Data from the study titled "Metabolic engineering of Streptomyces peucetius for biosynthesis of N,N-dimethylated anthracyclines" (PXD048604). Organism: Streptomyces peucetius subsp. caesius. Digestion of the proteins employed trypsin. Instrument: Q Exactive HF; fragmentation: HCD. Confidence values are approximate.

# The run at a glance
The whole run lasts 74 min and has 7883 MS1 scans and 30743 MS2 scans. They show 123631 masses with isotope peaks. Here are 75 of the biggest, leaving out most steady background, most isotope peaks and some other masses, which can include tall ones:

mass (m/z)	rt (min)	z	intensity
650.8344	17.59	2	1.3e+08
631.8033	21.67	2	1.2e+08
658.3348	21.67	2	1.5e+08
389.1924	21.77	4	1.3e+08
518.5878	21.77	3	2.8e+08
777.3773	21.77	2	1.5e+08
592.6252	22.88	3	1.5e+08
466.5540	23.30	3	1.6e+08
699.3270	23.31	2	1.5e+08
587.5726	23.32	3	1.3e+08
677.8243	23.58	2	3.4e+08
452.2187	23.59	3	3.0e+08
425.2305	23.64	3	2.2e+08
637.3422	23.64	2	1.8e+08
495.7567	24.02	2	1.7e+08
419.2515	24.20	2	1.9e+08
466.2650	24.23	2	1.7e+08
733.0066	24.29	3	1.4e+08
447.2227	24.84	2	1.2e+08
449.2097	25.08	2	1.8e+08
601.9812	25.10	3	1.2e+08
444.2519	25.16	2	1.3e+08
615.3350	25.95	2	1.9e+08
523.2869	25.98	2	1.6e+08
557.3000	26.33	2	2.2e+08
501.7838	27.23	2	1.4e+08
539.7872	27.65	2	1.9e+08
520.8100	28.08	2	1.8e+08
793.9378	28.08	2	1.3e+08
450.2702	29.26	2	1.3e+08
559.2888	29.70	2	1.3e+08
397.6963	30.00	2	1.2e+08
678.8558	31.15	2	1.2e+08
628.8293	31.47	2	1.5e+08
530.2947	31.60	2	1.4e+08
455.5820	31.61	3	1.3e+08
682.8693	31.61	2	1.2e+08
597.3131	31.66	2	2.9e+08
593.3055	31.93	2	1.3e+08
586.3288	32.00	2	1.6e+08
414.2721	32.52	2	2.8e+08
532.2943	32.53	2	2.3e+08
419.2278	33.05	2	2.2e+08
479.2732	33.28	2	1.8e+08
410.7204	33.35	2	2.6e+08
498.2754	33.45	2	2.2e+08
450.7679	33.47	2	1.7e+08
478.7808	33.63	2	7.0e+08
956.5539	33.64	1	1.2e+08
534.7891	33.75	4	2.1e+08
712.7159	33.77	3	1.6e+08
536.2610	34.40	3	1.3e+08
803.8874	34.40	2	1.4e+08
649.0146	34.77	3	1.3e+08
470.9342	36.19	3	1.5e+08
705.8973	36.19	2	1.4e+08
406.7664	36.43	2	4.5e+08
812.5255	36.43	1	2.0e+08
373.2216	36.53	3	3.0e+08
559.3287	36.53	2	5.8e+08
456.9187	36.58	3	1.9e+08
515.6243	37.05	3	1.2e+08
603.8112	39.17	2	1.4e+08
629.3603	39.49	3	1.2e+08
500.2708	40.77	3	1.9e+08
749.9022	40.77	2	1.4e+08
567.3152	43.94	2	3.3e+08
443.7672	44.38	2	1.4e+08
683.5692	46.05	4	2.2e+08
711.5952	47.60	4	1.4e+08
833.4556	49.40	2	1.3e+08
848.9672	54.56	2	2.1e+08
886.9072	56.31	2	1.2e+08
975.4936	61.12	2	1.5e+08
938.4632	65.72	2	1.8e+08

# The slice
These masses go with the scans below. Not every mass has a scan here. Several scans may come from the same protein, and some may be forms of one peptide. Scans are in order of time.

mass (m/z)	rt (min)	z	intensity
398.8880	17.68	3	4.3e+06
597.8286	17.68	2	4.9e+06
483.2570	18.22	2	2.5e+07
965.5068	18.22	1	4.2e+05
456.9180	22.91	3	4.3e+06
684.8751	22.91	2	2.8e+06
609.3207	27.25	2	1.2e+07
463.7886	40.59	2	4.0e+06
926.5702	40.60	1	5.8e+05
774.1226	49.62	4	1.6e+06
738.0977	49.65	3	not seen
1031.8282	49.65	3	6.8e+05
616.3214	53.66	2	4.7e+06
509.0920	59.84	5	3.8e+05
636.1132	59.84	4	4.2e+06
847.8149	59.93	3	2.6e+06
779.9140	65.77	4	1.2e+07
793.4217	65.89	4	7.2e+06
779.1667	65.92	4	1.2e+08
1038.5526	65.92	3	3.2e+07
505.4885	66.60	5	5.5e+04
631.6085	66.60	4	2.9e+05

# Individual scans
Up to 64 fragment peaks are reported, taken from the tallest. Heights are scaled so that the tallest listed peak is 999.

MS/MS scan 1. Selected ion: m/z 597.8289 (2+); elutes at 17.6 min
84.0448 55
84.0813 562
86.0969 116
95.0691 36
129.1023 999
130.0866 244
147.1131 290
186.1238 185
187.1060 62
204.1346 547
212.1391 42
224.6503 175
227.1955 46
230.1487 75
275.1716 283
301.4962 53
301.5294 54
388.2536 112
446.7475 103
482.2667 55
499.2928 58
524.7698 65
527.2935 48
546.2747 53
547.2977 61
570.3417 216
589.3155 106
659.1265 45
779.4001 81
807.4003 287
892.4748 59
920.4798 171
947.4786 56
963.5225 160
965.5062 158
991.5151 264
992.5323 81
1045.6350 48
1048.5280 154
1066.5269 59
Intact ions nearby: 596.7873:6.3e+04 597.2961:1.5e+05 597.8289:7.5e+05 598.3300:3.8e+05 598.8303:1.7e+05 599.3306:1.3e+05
Identified fragments: 147.1131 [y1 +K] | 204.1346 [y2 +G] | 275.1716 [y3 +A] | 388.2536 [y4 +I] | 965.5062 [y8] | 547.2977 [y9(2+) +K] | 230.1487 [b2 +TK] | 807.4003 [b6] | 920.4798 [b7 +I] | 991.5151 [b8 +A] | 1048.5280 [b9 +G] | 524.7698 [b9(2+)] | 129.1023 [y1-H2O] | 130.0866 [y1-NH3] | 186.1238 [y2-H2O] | 187.1060 [y2-NH3] | 499.2928 [y5-H2O] | 947.4786 [y8-H2O] | 212.1391 [b2-H2O] | 779.4001 [a6] | 963.5225 [a8] | 589.3155 [p-NH3(2+)] | 84.0448 [imm(E-H2O)] | 84.0813 [imm(K-NH3)] | 86.0969 [imm(L/I)]
Top candidate: TKYREEIAGK
Conf.: 99%
Source protein: Large ribosomal subunit protein uL5 (rplE, A0ABY6IA52)

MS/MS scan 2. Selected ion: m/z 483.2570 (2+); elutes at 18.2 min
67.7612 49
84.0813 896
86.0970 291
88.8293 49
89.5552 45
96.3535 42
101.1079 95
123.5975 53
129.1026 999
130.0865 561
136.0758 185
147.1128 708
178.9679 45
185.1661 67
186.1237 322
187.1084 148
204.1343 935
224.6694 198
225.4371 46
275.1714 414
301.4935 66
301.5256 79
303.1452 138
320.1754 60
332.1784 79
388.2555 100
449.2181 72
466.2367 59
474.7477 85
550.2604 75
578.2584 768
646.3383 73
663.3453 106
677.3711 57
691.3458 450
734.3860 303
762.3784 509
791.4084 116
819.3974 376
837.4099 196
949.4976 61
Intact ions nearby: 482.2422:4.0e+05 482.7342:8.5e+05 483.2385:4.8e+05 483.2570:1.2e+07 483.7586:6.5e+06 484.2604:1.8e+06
Against scan 1, the neutral mass is about 229.14 Da lighter. Recurring here: that scan's y1, y2, y3 and y4. Moved by the same mass: that scan's b6 to 578.2584 (b4 here), b7 to 691.3458 (b5 here), b8 to 762.3784 (b6 here), b9 to 819.3974 (b7 here).
Identified fragments: 147.1128 [y1 +K] | 204.1343 [y2 +G] | 275.1714 [y3 +A] | 388.2555 [y4 +I] | 646.3383 [y6 +EE] | 320.1754 [b2 +YR] | 449.2181 [b3 +E] | 578.2584 [b4 +E] | 691.3458 [b5 +I] | 762.3784 [b6 +A] | 819.3974 [b7 +G] | 129.1026 [y1-H2O] | 130.0865 [y1-NH3] | 186.1237 [y2-H2O] | 187.1084 [y2-NH3] | 303.1452 [b2-NH3] | 550.2604 [a4] | 663.3453 [a5] | 734.3860 [a6] | 791.4084 [a7] | 474.7477 [p-NH3(2+)] | 84.0813 [imm(K-NH3)] | 86.0970 [imm(L/I)] | 101.1079 [imm(K)] | 136.0758 [imm(Y)]
Top candidate: YREEIAGK
Conf.: 99%
Source protein: Large ribosomal subunit protein uL5 (rplE, A0ABY6IA52)

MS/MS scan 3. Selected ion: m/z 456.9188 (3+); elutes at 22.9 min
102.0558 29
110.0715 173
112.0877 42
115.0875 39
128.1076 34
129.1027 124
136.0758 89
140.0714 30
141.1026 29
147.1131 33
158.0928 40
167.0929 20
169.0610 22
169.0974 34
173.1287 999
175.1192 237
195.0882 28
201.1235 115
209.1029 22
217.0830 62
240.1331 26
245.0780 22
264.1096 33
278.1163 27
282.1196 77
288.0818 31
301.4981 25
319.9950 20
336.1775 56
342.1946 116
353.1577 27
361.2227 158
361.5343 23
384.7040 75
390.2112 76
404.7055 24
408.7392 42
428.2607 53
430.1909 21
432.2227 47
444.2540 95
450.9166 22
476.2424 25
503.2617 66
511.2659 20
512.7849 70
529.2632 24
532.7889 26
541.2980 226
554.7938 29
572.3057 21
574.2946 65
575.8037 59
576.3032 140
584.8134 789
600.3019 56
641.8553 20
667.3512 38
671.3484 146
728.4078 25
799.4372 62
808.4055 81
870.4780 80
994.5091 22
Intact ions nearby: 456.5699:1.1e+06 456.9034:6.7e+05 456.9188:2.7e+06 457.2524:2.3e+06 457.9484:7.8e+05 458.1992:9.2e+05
Identified fragments: 175.1192 [y1 +R] | 361.2227 [y3 +VS] | 476.2424 [y4 +D] | 408.7392 [y7(2+) +ALR] | 444.2540 [y8(2+) +A] | 512.7849 [y9(2+) +H] | 541.2980 [y10(2+) +G] | 584.8134 [y11(2+) +S] | 390.2112 [y11(3+)] | 201.1235 [b2 +SL] | 158.0928 [y1-NH3] | 728.4078 [y6-NH3] | 799.4372 [y7-NH3] | 870.4780 [y8-NH3] | 532.7889 [y10-NH3(2+)] | 575.8037 [y11-H2O(2+)] | 576.3032 [y11-NH3(2+)] | 173.1287 [a2] | 450.9166 [p-H2O(3+)] | 167.0929 [internal-GH-CO] | 195.0882 [internal-GH] | 209.1029 [internal-HA] | 264.1096 [internal-SGH-H2O] | 282.1196 [internal-SGH] | 353.1577 [internal-SGHA] | 110.0715 [imm(H)] | 112.0877 [imm(R-NH3)]
Top candidate: SLSGHAALRDVSR
Conf.: 99%
Likely interfering peptide: AKDDGIPPAAAADR, charge 3, m/z 456.57; its peaks: 430.1909 [b4] | 432.2227 [y4] | 503.2617 [y5] | 574.2946 [y6] | 600.3019 [b6] | 671.3484 [y7]

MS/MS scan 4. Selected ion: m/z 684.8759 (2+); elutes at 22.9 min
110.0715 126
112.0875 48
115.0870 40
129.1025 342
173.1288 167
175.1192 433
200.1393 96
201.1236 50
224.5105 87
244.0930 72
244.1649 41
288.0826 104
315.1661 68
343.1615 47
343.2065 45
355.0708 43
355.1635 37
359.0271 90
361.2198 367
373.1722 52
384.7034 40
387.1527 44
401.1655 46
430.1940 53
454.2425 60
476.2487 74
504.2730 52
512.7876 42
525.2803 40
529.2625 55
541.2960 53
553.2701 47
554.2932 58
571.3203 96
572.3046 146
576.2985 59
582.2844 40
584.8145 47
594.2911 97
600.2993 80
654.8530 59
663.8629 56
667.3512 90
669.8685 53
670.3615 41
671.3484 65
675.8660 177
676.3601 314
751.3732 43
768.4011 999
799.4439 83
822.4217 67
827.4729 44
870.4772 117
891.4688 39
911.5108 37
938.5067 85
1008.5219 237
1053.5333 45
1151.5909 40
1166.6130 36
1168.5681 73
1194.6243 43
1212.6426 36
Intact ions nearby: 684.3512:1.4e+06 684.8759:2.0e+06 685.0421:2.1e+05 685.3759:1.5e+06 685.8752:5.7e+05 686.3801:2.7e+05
Same neutral mass as scan 3, in a different charge state and at about the same time. Shared peaks include that scan's b2, y1, y3, y4, y9(2+), y10(2+) and y11(2+).
Identified fragments: 175.1192 [y1 +R] | 361.2198 [y3 +VS] | 476.2487 [y4 +D] | 512.7876 [y9(2+)] | 541.2960 [y10(2+) +G] | 584.8145 [y11(2+) +S] | 201.1236 [b2 +SL] | 553.2701 [b6] | 1008.5219 [b10] | 554.2932 [b11(2+) +V] | 1194.6243 [b12 +S] | 343.2065 [y3-H2O] | 799.4439 [y7-NH3] | 870.4772 [y8-NH3] | 504.2730 [y9-NH3(2+)] | 1151.5909 [y11-NH3] | 576.2985 [y11-NH3(2+)] | 173.1288 [a2] | 525.2803 [a6] | 675.8660 [p-H2O(2+)] | 676.3601 [p-NH3(2+)] | 110.0715 [imm(H)] | 112.0875 [imm(R-NH3)]
Top candidate: SLSGHAALRDVSR
Conf.: 99%
Likely interfering peptide: AKDDGIPPAAAADR, charge 2, m/z 684.35; its peaks: 200.1393 [b2] | 315.1661 [b3] | 430.1940 [b4] | 600.2993 [b6] | 671.3484 [y7] | 768.4011 [y8] | 938.5067 [y10] | 1053.5333 [y11] | 1168.5681 [y12]

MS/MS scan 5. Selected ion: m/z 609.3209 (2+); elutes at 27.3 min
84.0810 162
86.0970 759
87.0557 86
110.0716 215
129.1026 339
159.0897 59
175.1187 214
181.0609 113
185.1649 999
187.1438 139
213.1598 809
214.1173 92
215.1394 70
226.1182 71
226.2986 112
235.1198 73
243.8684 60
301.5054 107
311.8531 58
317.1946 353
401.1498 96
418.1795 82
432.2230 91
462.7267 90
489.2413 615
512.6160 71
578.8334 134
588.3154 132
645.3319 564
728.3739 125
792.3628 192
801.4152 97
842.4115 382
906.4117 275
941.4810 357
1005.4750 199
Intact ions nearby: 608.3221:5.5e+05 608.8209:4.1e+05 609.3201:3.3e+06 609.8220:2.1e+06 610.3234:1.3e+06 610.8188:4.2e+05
Identified fragments: 175.1187 [y1 +R] | 317.1946 [y3 +AA] | 432.2230 [y4 +D] | 489.2413 [y5 +G] | 588.3154 [y6 +V] | 645.3319 [y7 +G] | 792.3628 [y8 +M(ox)] | 906.4117 [y9 +N] | 1005.4750 [y10 +V] | 213.1598 [b2 +IV] | 728.3739 [y8-CH4SO] | 842.4115 [y9-CH4SO] | 941.4810 [y10-CH4SO] | 185.1649 [a2] | 214.1173 [internal-VN] | 86.0970 [imm(L/I)] | 87.0557 [imm(N)]
Top candidate: IVVNM(ox)GVGDAAR
Conf.: 99%
Source protein: Large ribosomal subunit protein uL5 (rplE, A0ABY6IA52)

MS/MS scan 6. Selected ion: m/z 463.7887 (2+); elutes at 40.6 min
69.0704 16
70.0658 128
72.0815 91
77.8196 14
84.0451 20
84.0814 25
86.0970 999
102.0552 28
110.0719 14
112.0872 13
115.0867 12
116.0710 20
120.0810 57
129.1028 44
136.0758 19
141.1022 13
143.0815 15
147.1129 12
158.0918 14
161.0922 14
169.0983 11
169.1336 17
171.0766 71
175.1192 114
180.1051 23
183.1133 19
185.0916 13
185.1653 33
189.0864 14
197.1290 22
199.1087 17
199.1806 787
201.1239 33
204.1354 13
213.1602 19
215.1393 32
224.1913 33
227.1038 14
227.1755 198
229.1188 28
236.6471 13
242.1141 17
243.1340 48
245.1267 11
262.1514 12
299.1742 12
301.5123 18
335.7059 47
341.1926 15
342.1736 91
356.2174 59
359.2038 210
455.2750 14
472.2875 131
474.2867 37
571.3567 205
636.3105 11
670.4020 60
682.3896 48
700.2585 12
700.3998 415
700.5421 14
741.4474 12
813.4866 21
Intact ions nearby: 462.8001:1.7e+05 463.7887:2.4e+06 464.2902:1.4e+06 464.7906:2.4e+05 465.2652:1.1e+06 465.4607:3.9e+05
Identified fragments: 175.1192 [y1 +R] | 262.1514 [y2 +S] | 359.2038 [y3 +P] | 472.2875 [y4 +L] | 236.6471 [y4(2+)] | 571.3567 [y5 +V] | 700.3998 [y6 +E] | 813.4866 [y7 +I] | 227.1755 [b2 +LI] | 356.2174 [b3 +E] | 158.0918 [y1-NH3] | 245.1267 [y2-NH3] | 341.1926 [y3-H2O] | 342.1736 [y3-NH3] | 682.3896 [y6-H2O] | 199.1806 [a2] | 455.2750 [p-NH3(2+)] | 185.0916 [internal-PS] | 185.1653 [internal-VL-CO] | 201.1239 [internal-EV-CO] | 213.1602 [internal-VL] | 215.1393 [internal-IE-CO] | 229.1188 [internal-EV] | 243.1340 [internal-IE] | 70.0658 [imm(P)] | 72.0815 [imm(V)] | 84.0451 [imm(E-H2O)] | 86.0970 [imm(L/I)] | 102.0552 [imm(E)] | 112.0872 [imm(R-NH3)]
Top candidate: LIEVLPSR
Conf.: 99%

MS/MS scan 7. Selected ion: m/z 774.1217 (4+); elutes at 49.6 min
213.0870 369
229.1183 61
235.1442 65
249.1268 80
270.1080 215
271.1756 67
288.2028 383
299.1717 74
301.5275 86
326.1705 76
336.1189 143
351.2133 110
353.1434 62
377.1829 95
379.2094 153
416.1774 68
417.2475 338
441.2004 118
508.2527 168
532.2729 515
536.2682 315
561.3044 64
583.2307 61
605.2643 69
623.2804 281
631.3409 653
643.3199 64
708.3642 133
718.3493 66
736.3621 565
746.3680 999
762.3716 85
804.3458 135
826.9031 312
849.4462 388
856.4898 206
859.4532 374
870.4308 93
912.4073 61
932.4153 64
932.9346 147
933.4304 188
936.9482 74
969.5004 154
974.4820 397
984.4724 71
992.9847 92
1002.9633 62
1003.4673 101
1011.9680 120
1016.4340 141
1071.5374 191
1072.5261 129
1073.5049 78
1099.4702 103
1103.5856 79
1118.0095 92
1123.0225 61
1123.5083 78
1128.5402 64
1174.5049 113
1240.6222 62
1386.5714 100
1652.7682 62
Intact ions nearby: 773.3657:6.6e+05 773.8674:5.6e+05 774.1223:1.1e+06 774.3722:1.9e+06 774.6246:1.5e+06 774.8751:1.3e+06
Identified fragments: 288.2028 [y2 +LR] | 417.2475 [y3 +E] | 532.2729 [y4 +D] | 631.3409 [y5 +V] | 746.3680 [y6 +D] | 859.4532 [y7 +L] | 974.4820 [y8 +D] | 1071.5374 [y9 +P] | 536.2682 [y9(2+)] | 1128.5402 [y10 +G] | 1123.0225 [y19(2+)] | 379.2094 [b4] | 508.2527 [b5 +E] | 623.2804 [b6 +D] | 736.3621 [b7 +I] | 849.4462 [b8 +L] | 762.3716 [b13(2+)] | 1652.7682 [b14 +E] | 826.9031 [b14(2+)] | 932.9346 [b16(2+) +PD] | 1011.9680 [b18(2+) +TG] | 1118.0095 [b20(2+) +PD] | 271.1756 [y2-NH3] | 936.9482 [y16-NH3(2+)] | 605.2643 [b6-H2O] | 718.3493 [b7-H2O] | 1002.9633 [b18-H2O(2+)] | 1003.4673 [b18-NH3(2+)] | 351.2133 [a4] | 708.3642 [a7] | 213.0870 [internal-PD] | 229.1183 [internal-DI] | 270.1080 [internal-GPD] | 326.1705 [internal-PDL] | 441.2004 [internal-PDLD] | 933.4304 [b16(2+) iso1]
Top candidate: LGAHEDILPEERYEPDTGPDLDVDELR
Conf.: 99%

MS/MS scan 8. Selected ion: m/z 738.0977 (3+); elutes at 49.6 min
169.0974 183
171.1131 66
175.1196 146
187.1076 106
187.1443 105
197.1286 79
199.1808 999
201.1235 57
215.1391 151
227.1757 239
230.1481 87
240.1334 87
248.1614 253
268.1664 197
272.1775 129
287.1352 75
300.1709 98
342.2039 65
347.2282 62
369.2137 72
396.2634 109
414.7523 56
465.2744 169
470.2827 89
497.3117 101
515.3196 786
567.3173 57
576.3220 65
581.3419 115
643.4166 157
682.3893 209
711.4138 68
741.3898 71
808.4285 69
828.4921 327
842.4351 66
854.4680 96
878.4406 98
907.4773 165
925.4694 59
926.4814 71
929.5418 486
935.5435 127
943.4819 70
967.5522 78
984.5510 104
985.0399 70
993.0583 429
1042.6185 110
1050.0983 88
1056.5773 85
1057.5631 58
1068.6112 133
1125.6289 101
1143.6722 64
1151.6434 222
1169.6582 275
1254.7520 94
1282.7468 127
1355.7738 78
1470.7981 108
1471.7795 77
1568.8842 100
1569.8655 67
Identified fragments: 248.1614 [y2 +TK] | 347.2282 [y3 +V] | 515.3196 [y5 +PA] | 643.4166 [y6 +K] | 828.4921 [y8 +GQ] | 414.7523 [y8(2+)] | 929.5418 [y9 +T] | 465.2744 [y9(2+)] | 1042.6185 [y10 +I] | 1143.6722 [y11 +T] | 935.5435 [y18(2+)] | 993.0583 [y19(2+) +D] | 227.1757 [b2 +LI] | 342.2039 [b3 +D] | 854.4680 [b8] | 967.5522 [b9 +L] | 1068.6112 [b10 +T] | 1169.6582 [b11 +T] | 1282.7468 [b12 +I] | 1568.8842 [b15 +TGQ] | 230.1481 [y2-H2O] | 201.1235 [y4-NH3(2+)] | 497.3117 [y5-H2O] | 984.5510 [y19-NH3(2+)] | 1151.6434 [b11-H2O] | 576.3220 [b11-H2O(2+)] | 199.1808 [a2] | 1254.7520 [a12] | 169.0974 [internal-PA] | 171.1131 [internal-AV] | 187.1443 [internal-LT-CO] | 197.1286 [internal-LT-H2O] | 215.1391 [internal-LT] | 268.1664 [internal-PAV] | 287.1352 [internal-TGQ] | 369.2137 [internal-PAVT] | 396.2634 [internal-KPAV]
Top candidate: LIDGAIRDLTTITGQKPAVTK selected as M+1
Conf.: 99%
Source protein: Large ribosomal subunit protein uL5 (rplE, A0ABY6IA52)

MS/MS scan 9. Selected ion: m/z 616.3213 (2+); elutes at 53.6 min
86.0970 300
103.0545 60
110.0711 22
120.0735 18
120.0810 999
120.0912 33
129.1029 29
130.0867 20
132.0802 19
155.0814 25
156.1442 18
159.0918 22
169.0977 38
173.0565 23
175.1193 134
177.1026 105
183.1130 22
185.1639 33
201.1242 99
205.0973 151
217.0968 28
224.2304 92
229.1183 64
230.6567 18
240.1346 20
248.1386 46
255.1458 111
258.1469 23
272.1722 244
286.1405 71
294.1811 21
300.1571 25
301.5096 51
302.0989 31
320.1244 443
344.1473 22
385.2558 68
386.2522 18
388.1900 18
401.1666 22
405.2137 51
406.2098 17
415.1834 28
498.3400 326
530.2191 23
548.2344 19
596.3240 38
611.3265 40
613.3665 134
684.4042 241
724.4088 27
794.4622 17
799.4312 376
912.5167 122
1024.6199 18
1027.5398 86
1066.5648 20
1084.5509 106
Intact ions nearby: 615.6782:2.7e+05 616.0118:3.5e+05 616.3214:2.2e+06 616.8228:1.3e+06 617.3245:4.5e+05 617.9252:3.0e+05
Identified fragments: 175.1193 [y1 +R] | 272.1722 [y2 +P] | 385.2558 [y3 +L] | 498.3400 [y4 +L] | 613.3665 [y5 +D] | 684.4042 [y6 +A] | 799.4312 [y7 +D] | 912.5167 [y8 +L] | 1027.5398 [y9 +D] | 205.0973 [b2 +FG] | 320.1244 [b3 +D] | 548.2344 [b5 +LD] | 255.1458 [y2-NH3] | 530.2191 [b5-H2O] | 177.1026 [a2] | 173.0565 [internal-GD] | 201.1242 [internal-DL-CO] | 229.1183 [internal-DL] | 286.1405 [internal-GDL] | 300.1571 [internal-LDA] | 302.0989 [internal-DAD] | 344.1473 [internal-DLD] | 401.1666 [internal-GDLD] | 415.1834 [internal-DLDA] | 86.0970 [imm(L/I)] | 120.0810 [imm(F)]
Top candidate: FGDLDADLLPR
Conf.: 99%

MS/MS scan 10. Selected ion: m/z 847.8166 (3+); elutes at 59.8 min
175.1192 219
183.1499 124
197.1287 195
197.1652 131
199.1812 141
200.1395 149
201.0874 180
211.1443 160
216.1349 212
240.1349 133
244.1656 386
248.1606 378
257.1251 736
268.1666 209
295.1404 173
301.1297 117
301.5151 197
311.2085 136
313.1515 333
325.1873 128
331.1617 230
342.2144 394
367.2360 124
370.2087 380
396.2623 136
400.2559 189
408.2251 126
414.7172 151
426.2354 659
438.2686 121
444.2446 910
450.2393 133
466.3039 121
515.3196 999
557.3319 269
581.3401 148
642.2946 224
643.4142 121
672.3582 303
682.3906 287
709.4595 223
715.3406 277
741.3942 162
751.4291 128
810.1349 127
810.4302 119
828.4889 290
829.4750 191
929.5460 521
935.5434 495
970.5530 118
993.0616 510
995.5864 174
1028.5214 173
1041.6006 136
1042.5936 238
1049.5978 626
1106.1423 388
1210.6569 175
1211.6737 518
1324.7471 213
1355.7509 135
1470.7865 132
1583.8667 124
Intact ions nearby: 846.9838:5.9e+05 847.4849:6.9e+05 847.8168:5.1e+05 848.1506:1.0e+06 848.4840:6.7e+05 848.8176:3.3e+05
Identified fragments: 248.1606 [y2 +TK] | 515.3196 [y5 +PAV] | 643.4142 [y6 +K] | 828.4889 [y8 +GQ] | 929.5460 [y9 +T] | 935.5434 [y18(2+)] | 993.0616 [y19(2+) +D] | 1049.5978 [y20(2+) +I] | 1106.1423 [y21(2+) +L] | 331.1617 [b3 +DSK] | 444.2446 [b4 +L] | 557.3319 [b5 +I] | 672.3582 [b6 +D] | 400.2559 [y4-H2O] | 313.1515 [b3-H2O] | 426.2354 [b4-H2O] | 216.1349 [internal-SK] | 268.1666 [internal-PAV] | 396.2623 [internal-KPAV]
Top candidate: DSKLIDGAIRDLTTITGQKPAVTK
Conf.: 90%
Source protein: Large ribosomal subunit protein uL5 (rplE, A0ABY6IA52)

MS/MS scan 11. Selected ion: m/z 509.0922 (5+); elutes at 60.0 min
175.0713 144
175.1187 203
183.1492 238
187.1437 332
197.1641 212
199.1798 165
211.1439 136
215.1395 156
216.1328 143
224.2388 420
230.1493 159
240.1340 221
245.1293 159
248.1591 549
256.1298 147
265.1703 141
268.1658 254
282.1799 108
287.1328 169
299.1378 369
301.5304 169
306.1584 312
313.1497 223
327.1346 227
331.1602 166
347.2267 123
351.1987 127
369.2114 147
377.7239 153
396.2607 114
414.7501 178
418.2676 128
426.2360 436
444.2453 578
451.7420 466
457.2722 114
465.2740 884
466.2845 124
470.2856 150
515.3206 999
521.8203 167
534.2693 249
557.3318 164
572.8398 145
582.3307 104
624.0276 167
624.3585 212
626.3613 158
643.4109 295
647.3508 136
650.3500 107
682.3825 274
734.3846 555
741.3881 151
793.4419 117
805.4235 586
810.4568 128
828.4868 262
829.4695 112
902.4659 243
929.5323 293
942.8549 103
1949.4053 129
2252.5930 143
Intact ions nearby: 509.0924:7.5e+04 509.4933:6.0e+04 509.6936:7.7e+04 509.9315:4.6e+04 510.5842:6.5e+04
Same neutral mass as scan 10, in a different charge state and at about the same time. Shared peaks include scan 10's b3, b4, b5, y2, y5, y6, y8 and y9.
Identified fragments: 248.1591 [y2 +TK] | 347.2267 [y3 +V] | 418.2676 [y4 +A] | 515.3206 [y5 +P] | 643.4109 [y6 +K] | 215.1395 [y6(3+)] | 828.4868 [y8 +GQ] | 414.7501 [y8(2+)] | 929.5323 [y9 +T] | 465.2740 [y9(2+)] | 521.8203 [y10(2+) +I] | 624.0276 [y18(3+)] | 331.1602 [b3 +DSK] | 444.2453 [b4 +L] | 557.3318 [b5 +I] | 230.1493 [y2-H2O] | 377.7239 [y7-NH3(2+)] | 313.1497 [b3-H2O] | 426.2360 [b4-H2O] | 741.3881 [b14-H2O(2+)] | 175.0713 [a2] | 216.1328 [internal-SK] | 268.1658 [internal-PAV] | 287.1328 [internal-TGQ] | 369.2114 [internal-PAVT] | 396.2607 [internal-KPAV] | 624.3585 [y18(3+) iso1]
Top candidate: DSKLIDGAIRDLTTITGQKPAVTK
Conf.: 99%
Source protein: Large ribosomal subunit protein uL5 (rplE, A0ABY6IA52)

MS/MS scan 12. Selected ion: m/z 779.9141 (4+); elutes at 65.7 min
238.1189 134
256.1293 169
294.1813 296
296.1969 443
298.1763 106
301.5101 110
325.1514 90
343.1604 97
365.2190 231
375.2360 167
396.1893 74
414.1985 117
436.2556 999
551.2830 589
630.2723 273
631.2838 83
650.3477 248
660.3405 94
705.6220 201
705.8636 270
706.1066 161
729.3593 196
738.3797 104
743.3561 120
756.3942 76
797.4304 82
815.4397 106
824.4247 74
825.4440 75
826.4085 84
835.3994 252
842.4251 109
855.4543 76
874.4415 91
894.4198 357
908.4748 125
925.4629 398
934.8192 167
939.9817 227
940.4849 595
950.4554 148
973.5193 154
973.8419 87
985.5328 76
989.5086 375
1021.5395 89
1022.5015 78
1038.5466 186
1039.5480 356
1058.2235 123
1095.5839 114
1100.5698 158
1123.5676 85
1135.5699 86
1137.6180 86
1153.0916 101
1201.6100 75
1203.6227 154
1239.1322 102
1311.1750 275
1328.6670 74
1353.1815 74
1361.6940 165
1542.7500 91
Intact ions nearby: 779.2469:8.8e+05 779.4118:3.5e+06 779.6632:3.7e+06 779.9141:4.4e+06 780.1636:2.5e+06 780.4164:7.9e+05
Identified fragments: 294.1813 [y2 +FK] | 365.2190 [y3 +A] | 436.2556 [y4 +A] | 551.2830 [y5 +N(deam)] | 650.3477 [y6 +V] | 894.4198 [y8 +DE] | 1123.5676 [y10 +TK] | 939.9817 [y16(2+)] | 989.5086 [y17(2+) +V] | 1095.5839 [y19(2+) +LV] | 1153.0916 [y20(2+) +D] | 1203.6227 [y21(2+) +T] | 1239.1322 [y22(2+) +A] | 1311.1750 [y24(2+) +GS] | 874.4415 [y24(3+)] | 1361.6940 [y25(2+) +T] | 940.4849 [y26(3+) +P] | 296.1969 [b3 +VPV] | 925.4629 [b10] | 1038.5466 [b11 +L] | 1137.6180 [b12 +V] | 855.4543 [b24(3+)] | 1353.1815 [y25-NH3(2+)] | 375.2360 [b4-H2O] | 238.1189 [internal-PTG-H2O] | 256.1293 [internal-PTG] | 298.1763 [internal-VPT] | 343.1604 [internal-PTGS] | 414.1985 [internal-PTGSA] | 1039.5480 [b11 iso1]
Top candidate: VPVPTGSATDLVVELEREVTKDEVN(deam)AAFK selected as M+2
Conf.: 90%

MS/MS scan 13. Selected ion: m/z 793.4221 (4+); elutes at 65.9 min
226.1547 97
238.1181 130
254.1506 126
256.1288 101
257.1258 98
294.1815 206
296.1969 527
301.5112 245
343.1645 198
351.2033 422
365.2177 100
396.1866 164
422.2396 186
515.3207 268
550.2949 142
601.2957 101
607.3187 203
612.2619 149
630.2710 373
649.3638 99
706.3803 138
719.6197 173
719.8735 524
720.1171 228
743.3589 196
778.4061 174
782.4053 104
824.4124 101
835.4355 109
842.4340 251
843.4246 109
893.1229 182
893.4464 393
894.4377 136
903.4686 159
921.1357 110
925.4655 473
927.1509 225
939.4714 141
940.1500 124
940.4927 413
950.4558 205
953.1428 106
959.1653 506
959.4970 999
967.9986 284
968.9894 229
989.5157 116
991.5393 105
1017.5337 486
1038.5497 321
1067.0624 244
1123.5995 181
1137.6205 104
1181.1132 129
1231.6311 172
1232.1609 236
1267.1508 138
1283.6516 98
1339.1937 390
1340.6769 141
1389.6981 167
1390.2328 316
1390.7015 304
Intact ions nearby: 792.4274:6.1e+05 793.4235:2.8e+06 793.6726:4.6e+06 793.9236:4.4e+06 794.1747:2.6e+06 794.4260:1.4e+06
Identified fragments: 294.1815 [y2 +FK] | 365.2177 [y3 +A] | 550.2949 [y5 +NA] | 649.3638 [y6 +V] | 778.4061 [y7 +E] | 893.4464 [y8 +D] | 782.4053 [y13(2+)] | 903.4686 [y15(2+) +LE] | 967.9986 [y16(2+) +E] | 1017.5337 [y17(2+) +V] | 1067.0624 [y18(2+) +V] | 1123.5995 [y19(2+) +L] | 1181.1132 [y20(2+) +D] | 1231.6311 [y21(2+) +T] | 1267.1508 [y22(2+) +A] | 1339.1937 [y24(2+) +GS] | 893.1229 [y24(3+)] | 1389.6981 [y25(2+) +T] | 959.1653 [y26(3+) +P] | 719.6197 [y26(4+)] | 296.1969 [b3 +VPV] | 925.4655 [b10] | 1038.5497 [b11 +L] | 1137.6205 [b12 +V] | 1390.7015 [y12-NH3] | 959.4970 [y16-NH3(2+)] | 238.1181 [internal-PTG-H2O] | 256.1288 [internal-PTG] | 257.1258 [internal-NAA] | 719.8735 [y26(4+) iso1]
Top candidate: VPVPTGSATDLVVELEREVTK(cam)DEVNAAFK
Conf.: 35%
Other contenders: VPVPTGSATDLVVELEREVTKD(cam)EVNAAFK (15%); VPVPTGSATDLVVELEREVTKDE(cam)VNAAFK (5%); VPVPTGSATDLVVELERE(cam)VTKDEVNAAFK (5%)
Localization is not certain.

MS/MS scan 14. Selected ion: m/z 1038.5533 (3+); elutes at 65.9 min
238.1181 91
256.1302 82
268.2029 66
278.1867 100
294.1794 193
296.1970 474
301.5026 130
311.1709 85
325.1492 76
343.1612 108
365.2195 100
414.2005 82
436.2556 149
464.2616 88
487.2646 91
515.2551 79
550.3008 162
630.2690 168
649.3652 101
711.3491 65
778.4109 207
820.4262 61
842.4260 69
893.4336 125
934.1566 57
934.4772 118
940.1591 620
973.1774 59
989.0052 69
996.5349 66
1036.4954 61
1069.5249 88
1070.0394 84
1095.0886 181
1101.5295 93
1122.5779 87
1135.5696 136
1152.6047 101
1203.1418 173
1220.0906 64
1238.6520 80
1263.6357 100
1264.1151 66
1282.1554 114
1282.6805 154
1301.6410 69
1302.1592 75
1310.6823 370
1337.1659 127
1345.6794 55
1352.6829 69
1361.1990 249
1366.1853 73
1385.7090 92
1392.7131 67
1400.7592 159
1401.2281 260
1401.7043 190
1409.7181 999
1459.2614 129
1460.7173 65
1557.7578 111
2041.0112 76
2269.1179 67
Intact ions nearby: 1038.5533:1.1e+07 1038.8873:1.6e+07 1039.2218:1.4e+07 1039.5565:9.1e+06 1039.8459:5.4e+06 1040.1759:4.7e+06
Identified fragments: 294.1794 [y2 +FK] | 365.2195 [y3 +A] | 436.2556 [y4 +A] | 550.3008 [y5 +N] | 649.3652 [y6 +V] | 778.4109 [y7 +E] | 893.4336 [y8 +D] | 1122.5779 [y10 +TK] | 989.0052 [y17(2+)] | 1095.0886 [y19(2+) +LV] | 1152.6047 [y20(2+) +D] | 1203.1418 [y21(2+) +T] | 1238.6520 [y22(2+) +A] | 1282.1554 [y23(2+) +S] | 1310.6823 [y24(2+) +G] | 1361.1990 [y25(2+) +T] | 1409.7181 [y26(2+) +P] | 940.1591 [y26(3+)] | 1459.2614 [y27(2+) +V] | 973.1774 [y27(3+)] | 296.1970 [b3 +VPV] | 996.5349 [b19(2+)] | 1282.6805 [b24(2+)] | 1302.1592 [y24-NH3(2+)] | 1352.6829 [y25-NH3(2+)] | 1401.2281 [y26-NH3(2+)] | 278.1867 [b3-H2O] | 1366.1853 [b26-H2O(2+)] | 1401.7043 [b27-H2O(2+)] | 268.2029 [a3] | 238.1181 [internal-PTG-H2O] | 256.1302 [internal-PTG] | 325.1492 [internal-EVN-H2O] | 343.1612 [internal-EVN] | 414.2005 [internal-EVNA]
Top candidate: VPVPTGSATDLVVELEREVTKDEVNAAFK
Conf.: 99%

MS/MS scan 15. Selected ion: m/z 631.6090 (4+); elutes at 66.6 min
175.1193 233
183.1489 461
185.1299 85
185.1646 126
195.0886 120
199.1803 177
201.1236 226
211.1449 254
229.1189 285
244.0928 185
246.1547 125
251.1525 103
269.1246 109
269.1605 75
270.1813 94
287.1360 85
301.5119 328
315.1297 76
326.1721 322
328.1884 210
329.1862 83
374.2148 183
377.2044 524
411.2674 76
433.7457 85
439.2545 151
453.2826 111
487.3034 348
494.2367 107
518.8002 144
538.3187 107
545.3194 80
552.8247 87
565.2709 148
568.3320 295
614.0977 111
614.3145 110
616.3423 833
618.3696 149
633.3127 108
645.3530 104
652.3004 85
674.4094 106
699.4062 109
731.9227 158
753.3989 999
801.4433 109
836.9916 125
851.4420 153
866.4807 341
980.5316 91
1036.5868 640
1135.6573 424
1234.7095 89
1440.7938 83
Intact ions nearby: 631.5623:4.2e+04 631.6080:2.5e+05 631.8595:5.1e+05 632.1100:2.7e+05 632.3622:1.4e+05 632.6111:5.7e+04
Identified fragments: 175.1193 [y1 +R] | 246.1547 [y2 +A] | 374.2148 [y3 +Q] | 487.3034 [y4 +I] | 616.3423 [y5 +E] | 753.3989 [y6 +H] | 377.2044 [y6(2+)] | 866.4807 [y7 +I] | 433.7457 [y7(2+)] | 1036.5868 [y9 +GL] | 518.8002 [y9(2+)] | 1135.6573 [y10 +V] | 568.3320 [y10(2+)] | 674.4094 [y12(2+) +LV] | 731.9227 [y13(2+) +D] | 836.9916 [y15(2+) +PI] | 699.4062 [y19(3+)] | 244.0928 [b3 +AN(deam)G] | 315.1297 [b4 +A] | 565.2709 [b6 +LH] | 851.4420 [b9 +GTK] | 645.3530 [b13(2+)] | 287.1360 [a4] | 183.1489 [internal-PI-CO] | 185.1299 [internal-AL] | 195.0886 [internal-HG] | 201.1236 [internal-ID-CO] | 211.1449 [internal-PI] | 229.1189 [internal-ID] | 251.1525 [internal-LH] | 270.1813 [internal-VGL] | 326.1721 [internal-PID] | 328.1884 [internal-DLV] | 439.2545 [internal-PIDL]
Top candidate: AN(deam)GALHGTKPIDLVVGLIHEIQAR
Conf.: 95%

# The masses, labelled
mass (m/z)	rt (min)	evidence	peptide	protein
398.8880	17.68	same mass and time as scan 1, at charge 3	TKYREEIAGK	rplE
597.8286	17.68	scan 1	TKYREEIAGK	rplE
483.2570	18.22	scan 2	YREEIAGK	rplE
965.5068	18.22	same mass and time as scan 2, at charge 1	YREEIAGK	rplE
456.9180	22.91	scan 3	SLSGHAALRDVSR	-
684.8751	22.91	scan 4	SLSGHAALRDVSR	-
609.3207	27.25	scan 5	IVVNM(ox)GVGDAAR	rplE
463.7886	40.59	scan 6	LIEVLPSR	-
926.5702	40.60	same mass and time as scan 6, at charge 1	LIEVLPSR	-
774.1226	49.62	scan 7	LGAHEDILPEERYEPDTGPDLDVDELR	-
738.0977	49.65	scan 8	LIDGAIRDLTTITGQKPAVTK selected as M+1	rplE
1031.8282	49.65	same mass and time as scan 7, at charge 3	LGAHEDILPEERYEPDTGPDLDVDELR	-
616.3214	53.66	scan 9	FGDLDADLLPR	-
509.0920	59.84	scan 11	DSKLIDGAIRDLTTITGQKPAVTK	rplE
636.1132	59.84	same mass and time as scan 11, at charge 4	DSKLIDGAIRDLTTITGQKPAVTK	rplE
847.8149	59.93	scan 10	DSKLIDGAIRDLTTITGQKPAVTK	rplE
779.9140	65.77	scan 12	VPVPTGSATDLVVELEREVTKDEVN(deam)AAFK selected as M+2	-
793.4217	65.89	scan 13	VPVPTGSATDLVVELEREVTK(cam)DEVNAAFK (only a guess)	-
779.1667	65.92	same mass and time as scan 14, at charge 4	VPVPTGSATDLVVELEREVTKDEVNAAFK	-
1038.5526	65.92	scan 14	VPVPTGSATDLVVELEREVTKDEVNAAFK	-
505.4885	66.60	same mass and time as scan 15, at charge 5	AN(deam)GALHGTKPIDLVVGLIHEIQAR	-
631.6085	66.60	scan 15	AN(deam)GALHGTKPIDLVVGLIHEIQAR	-

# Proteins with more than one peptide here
- Scans 1, 2, 5, 8, 10 and 11: 5 peptides of Large ribosomal subunit protein uL5 (rplE, A0ABY6IA52). These scans cover residues 11-20 and 39-74 of its 185 residues.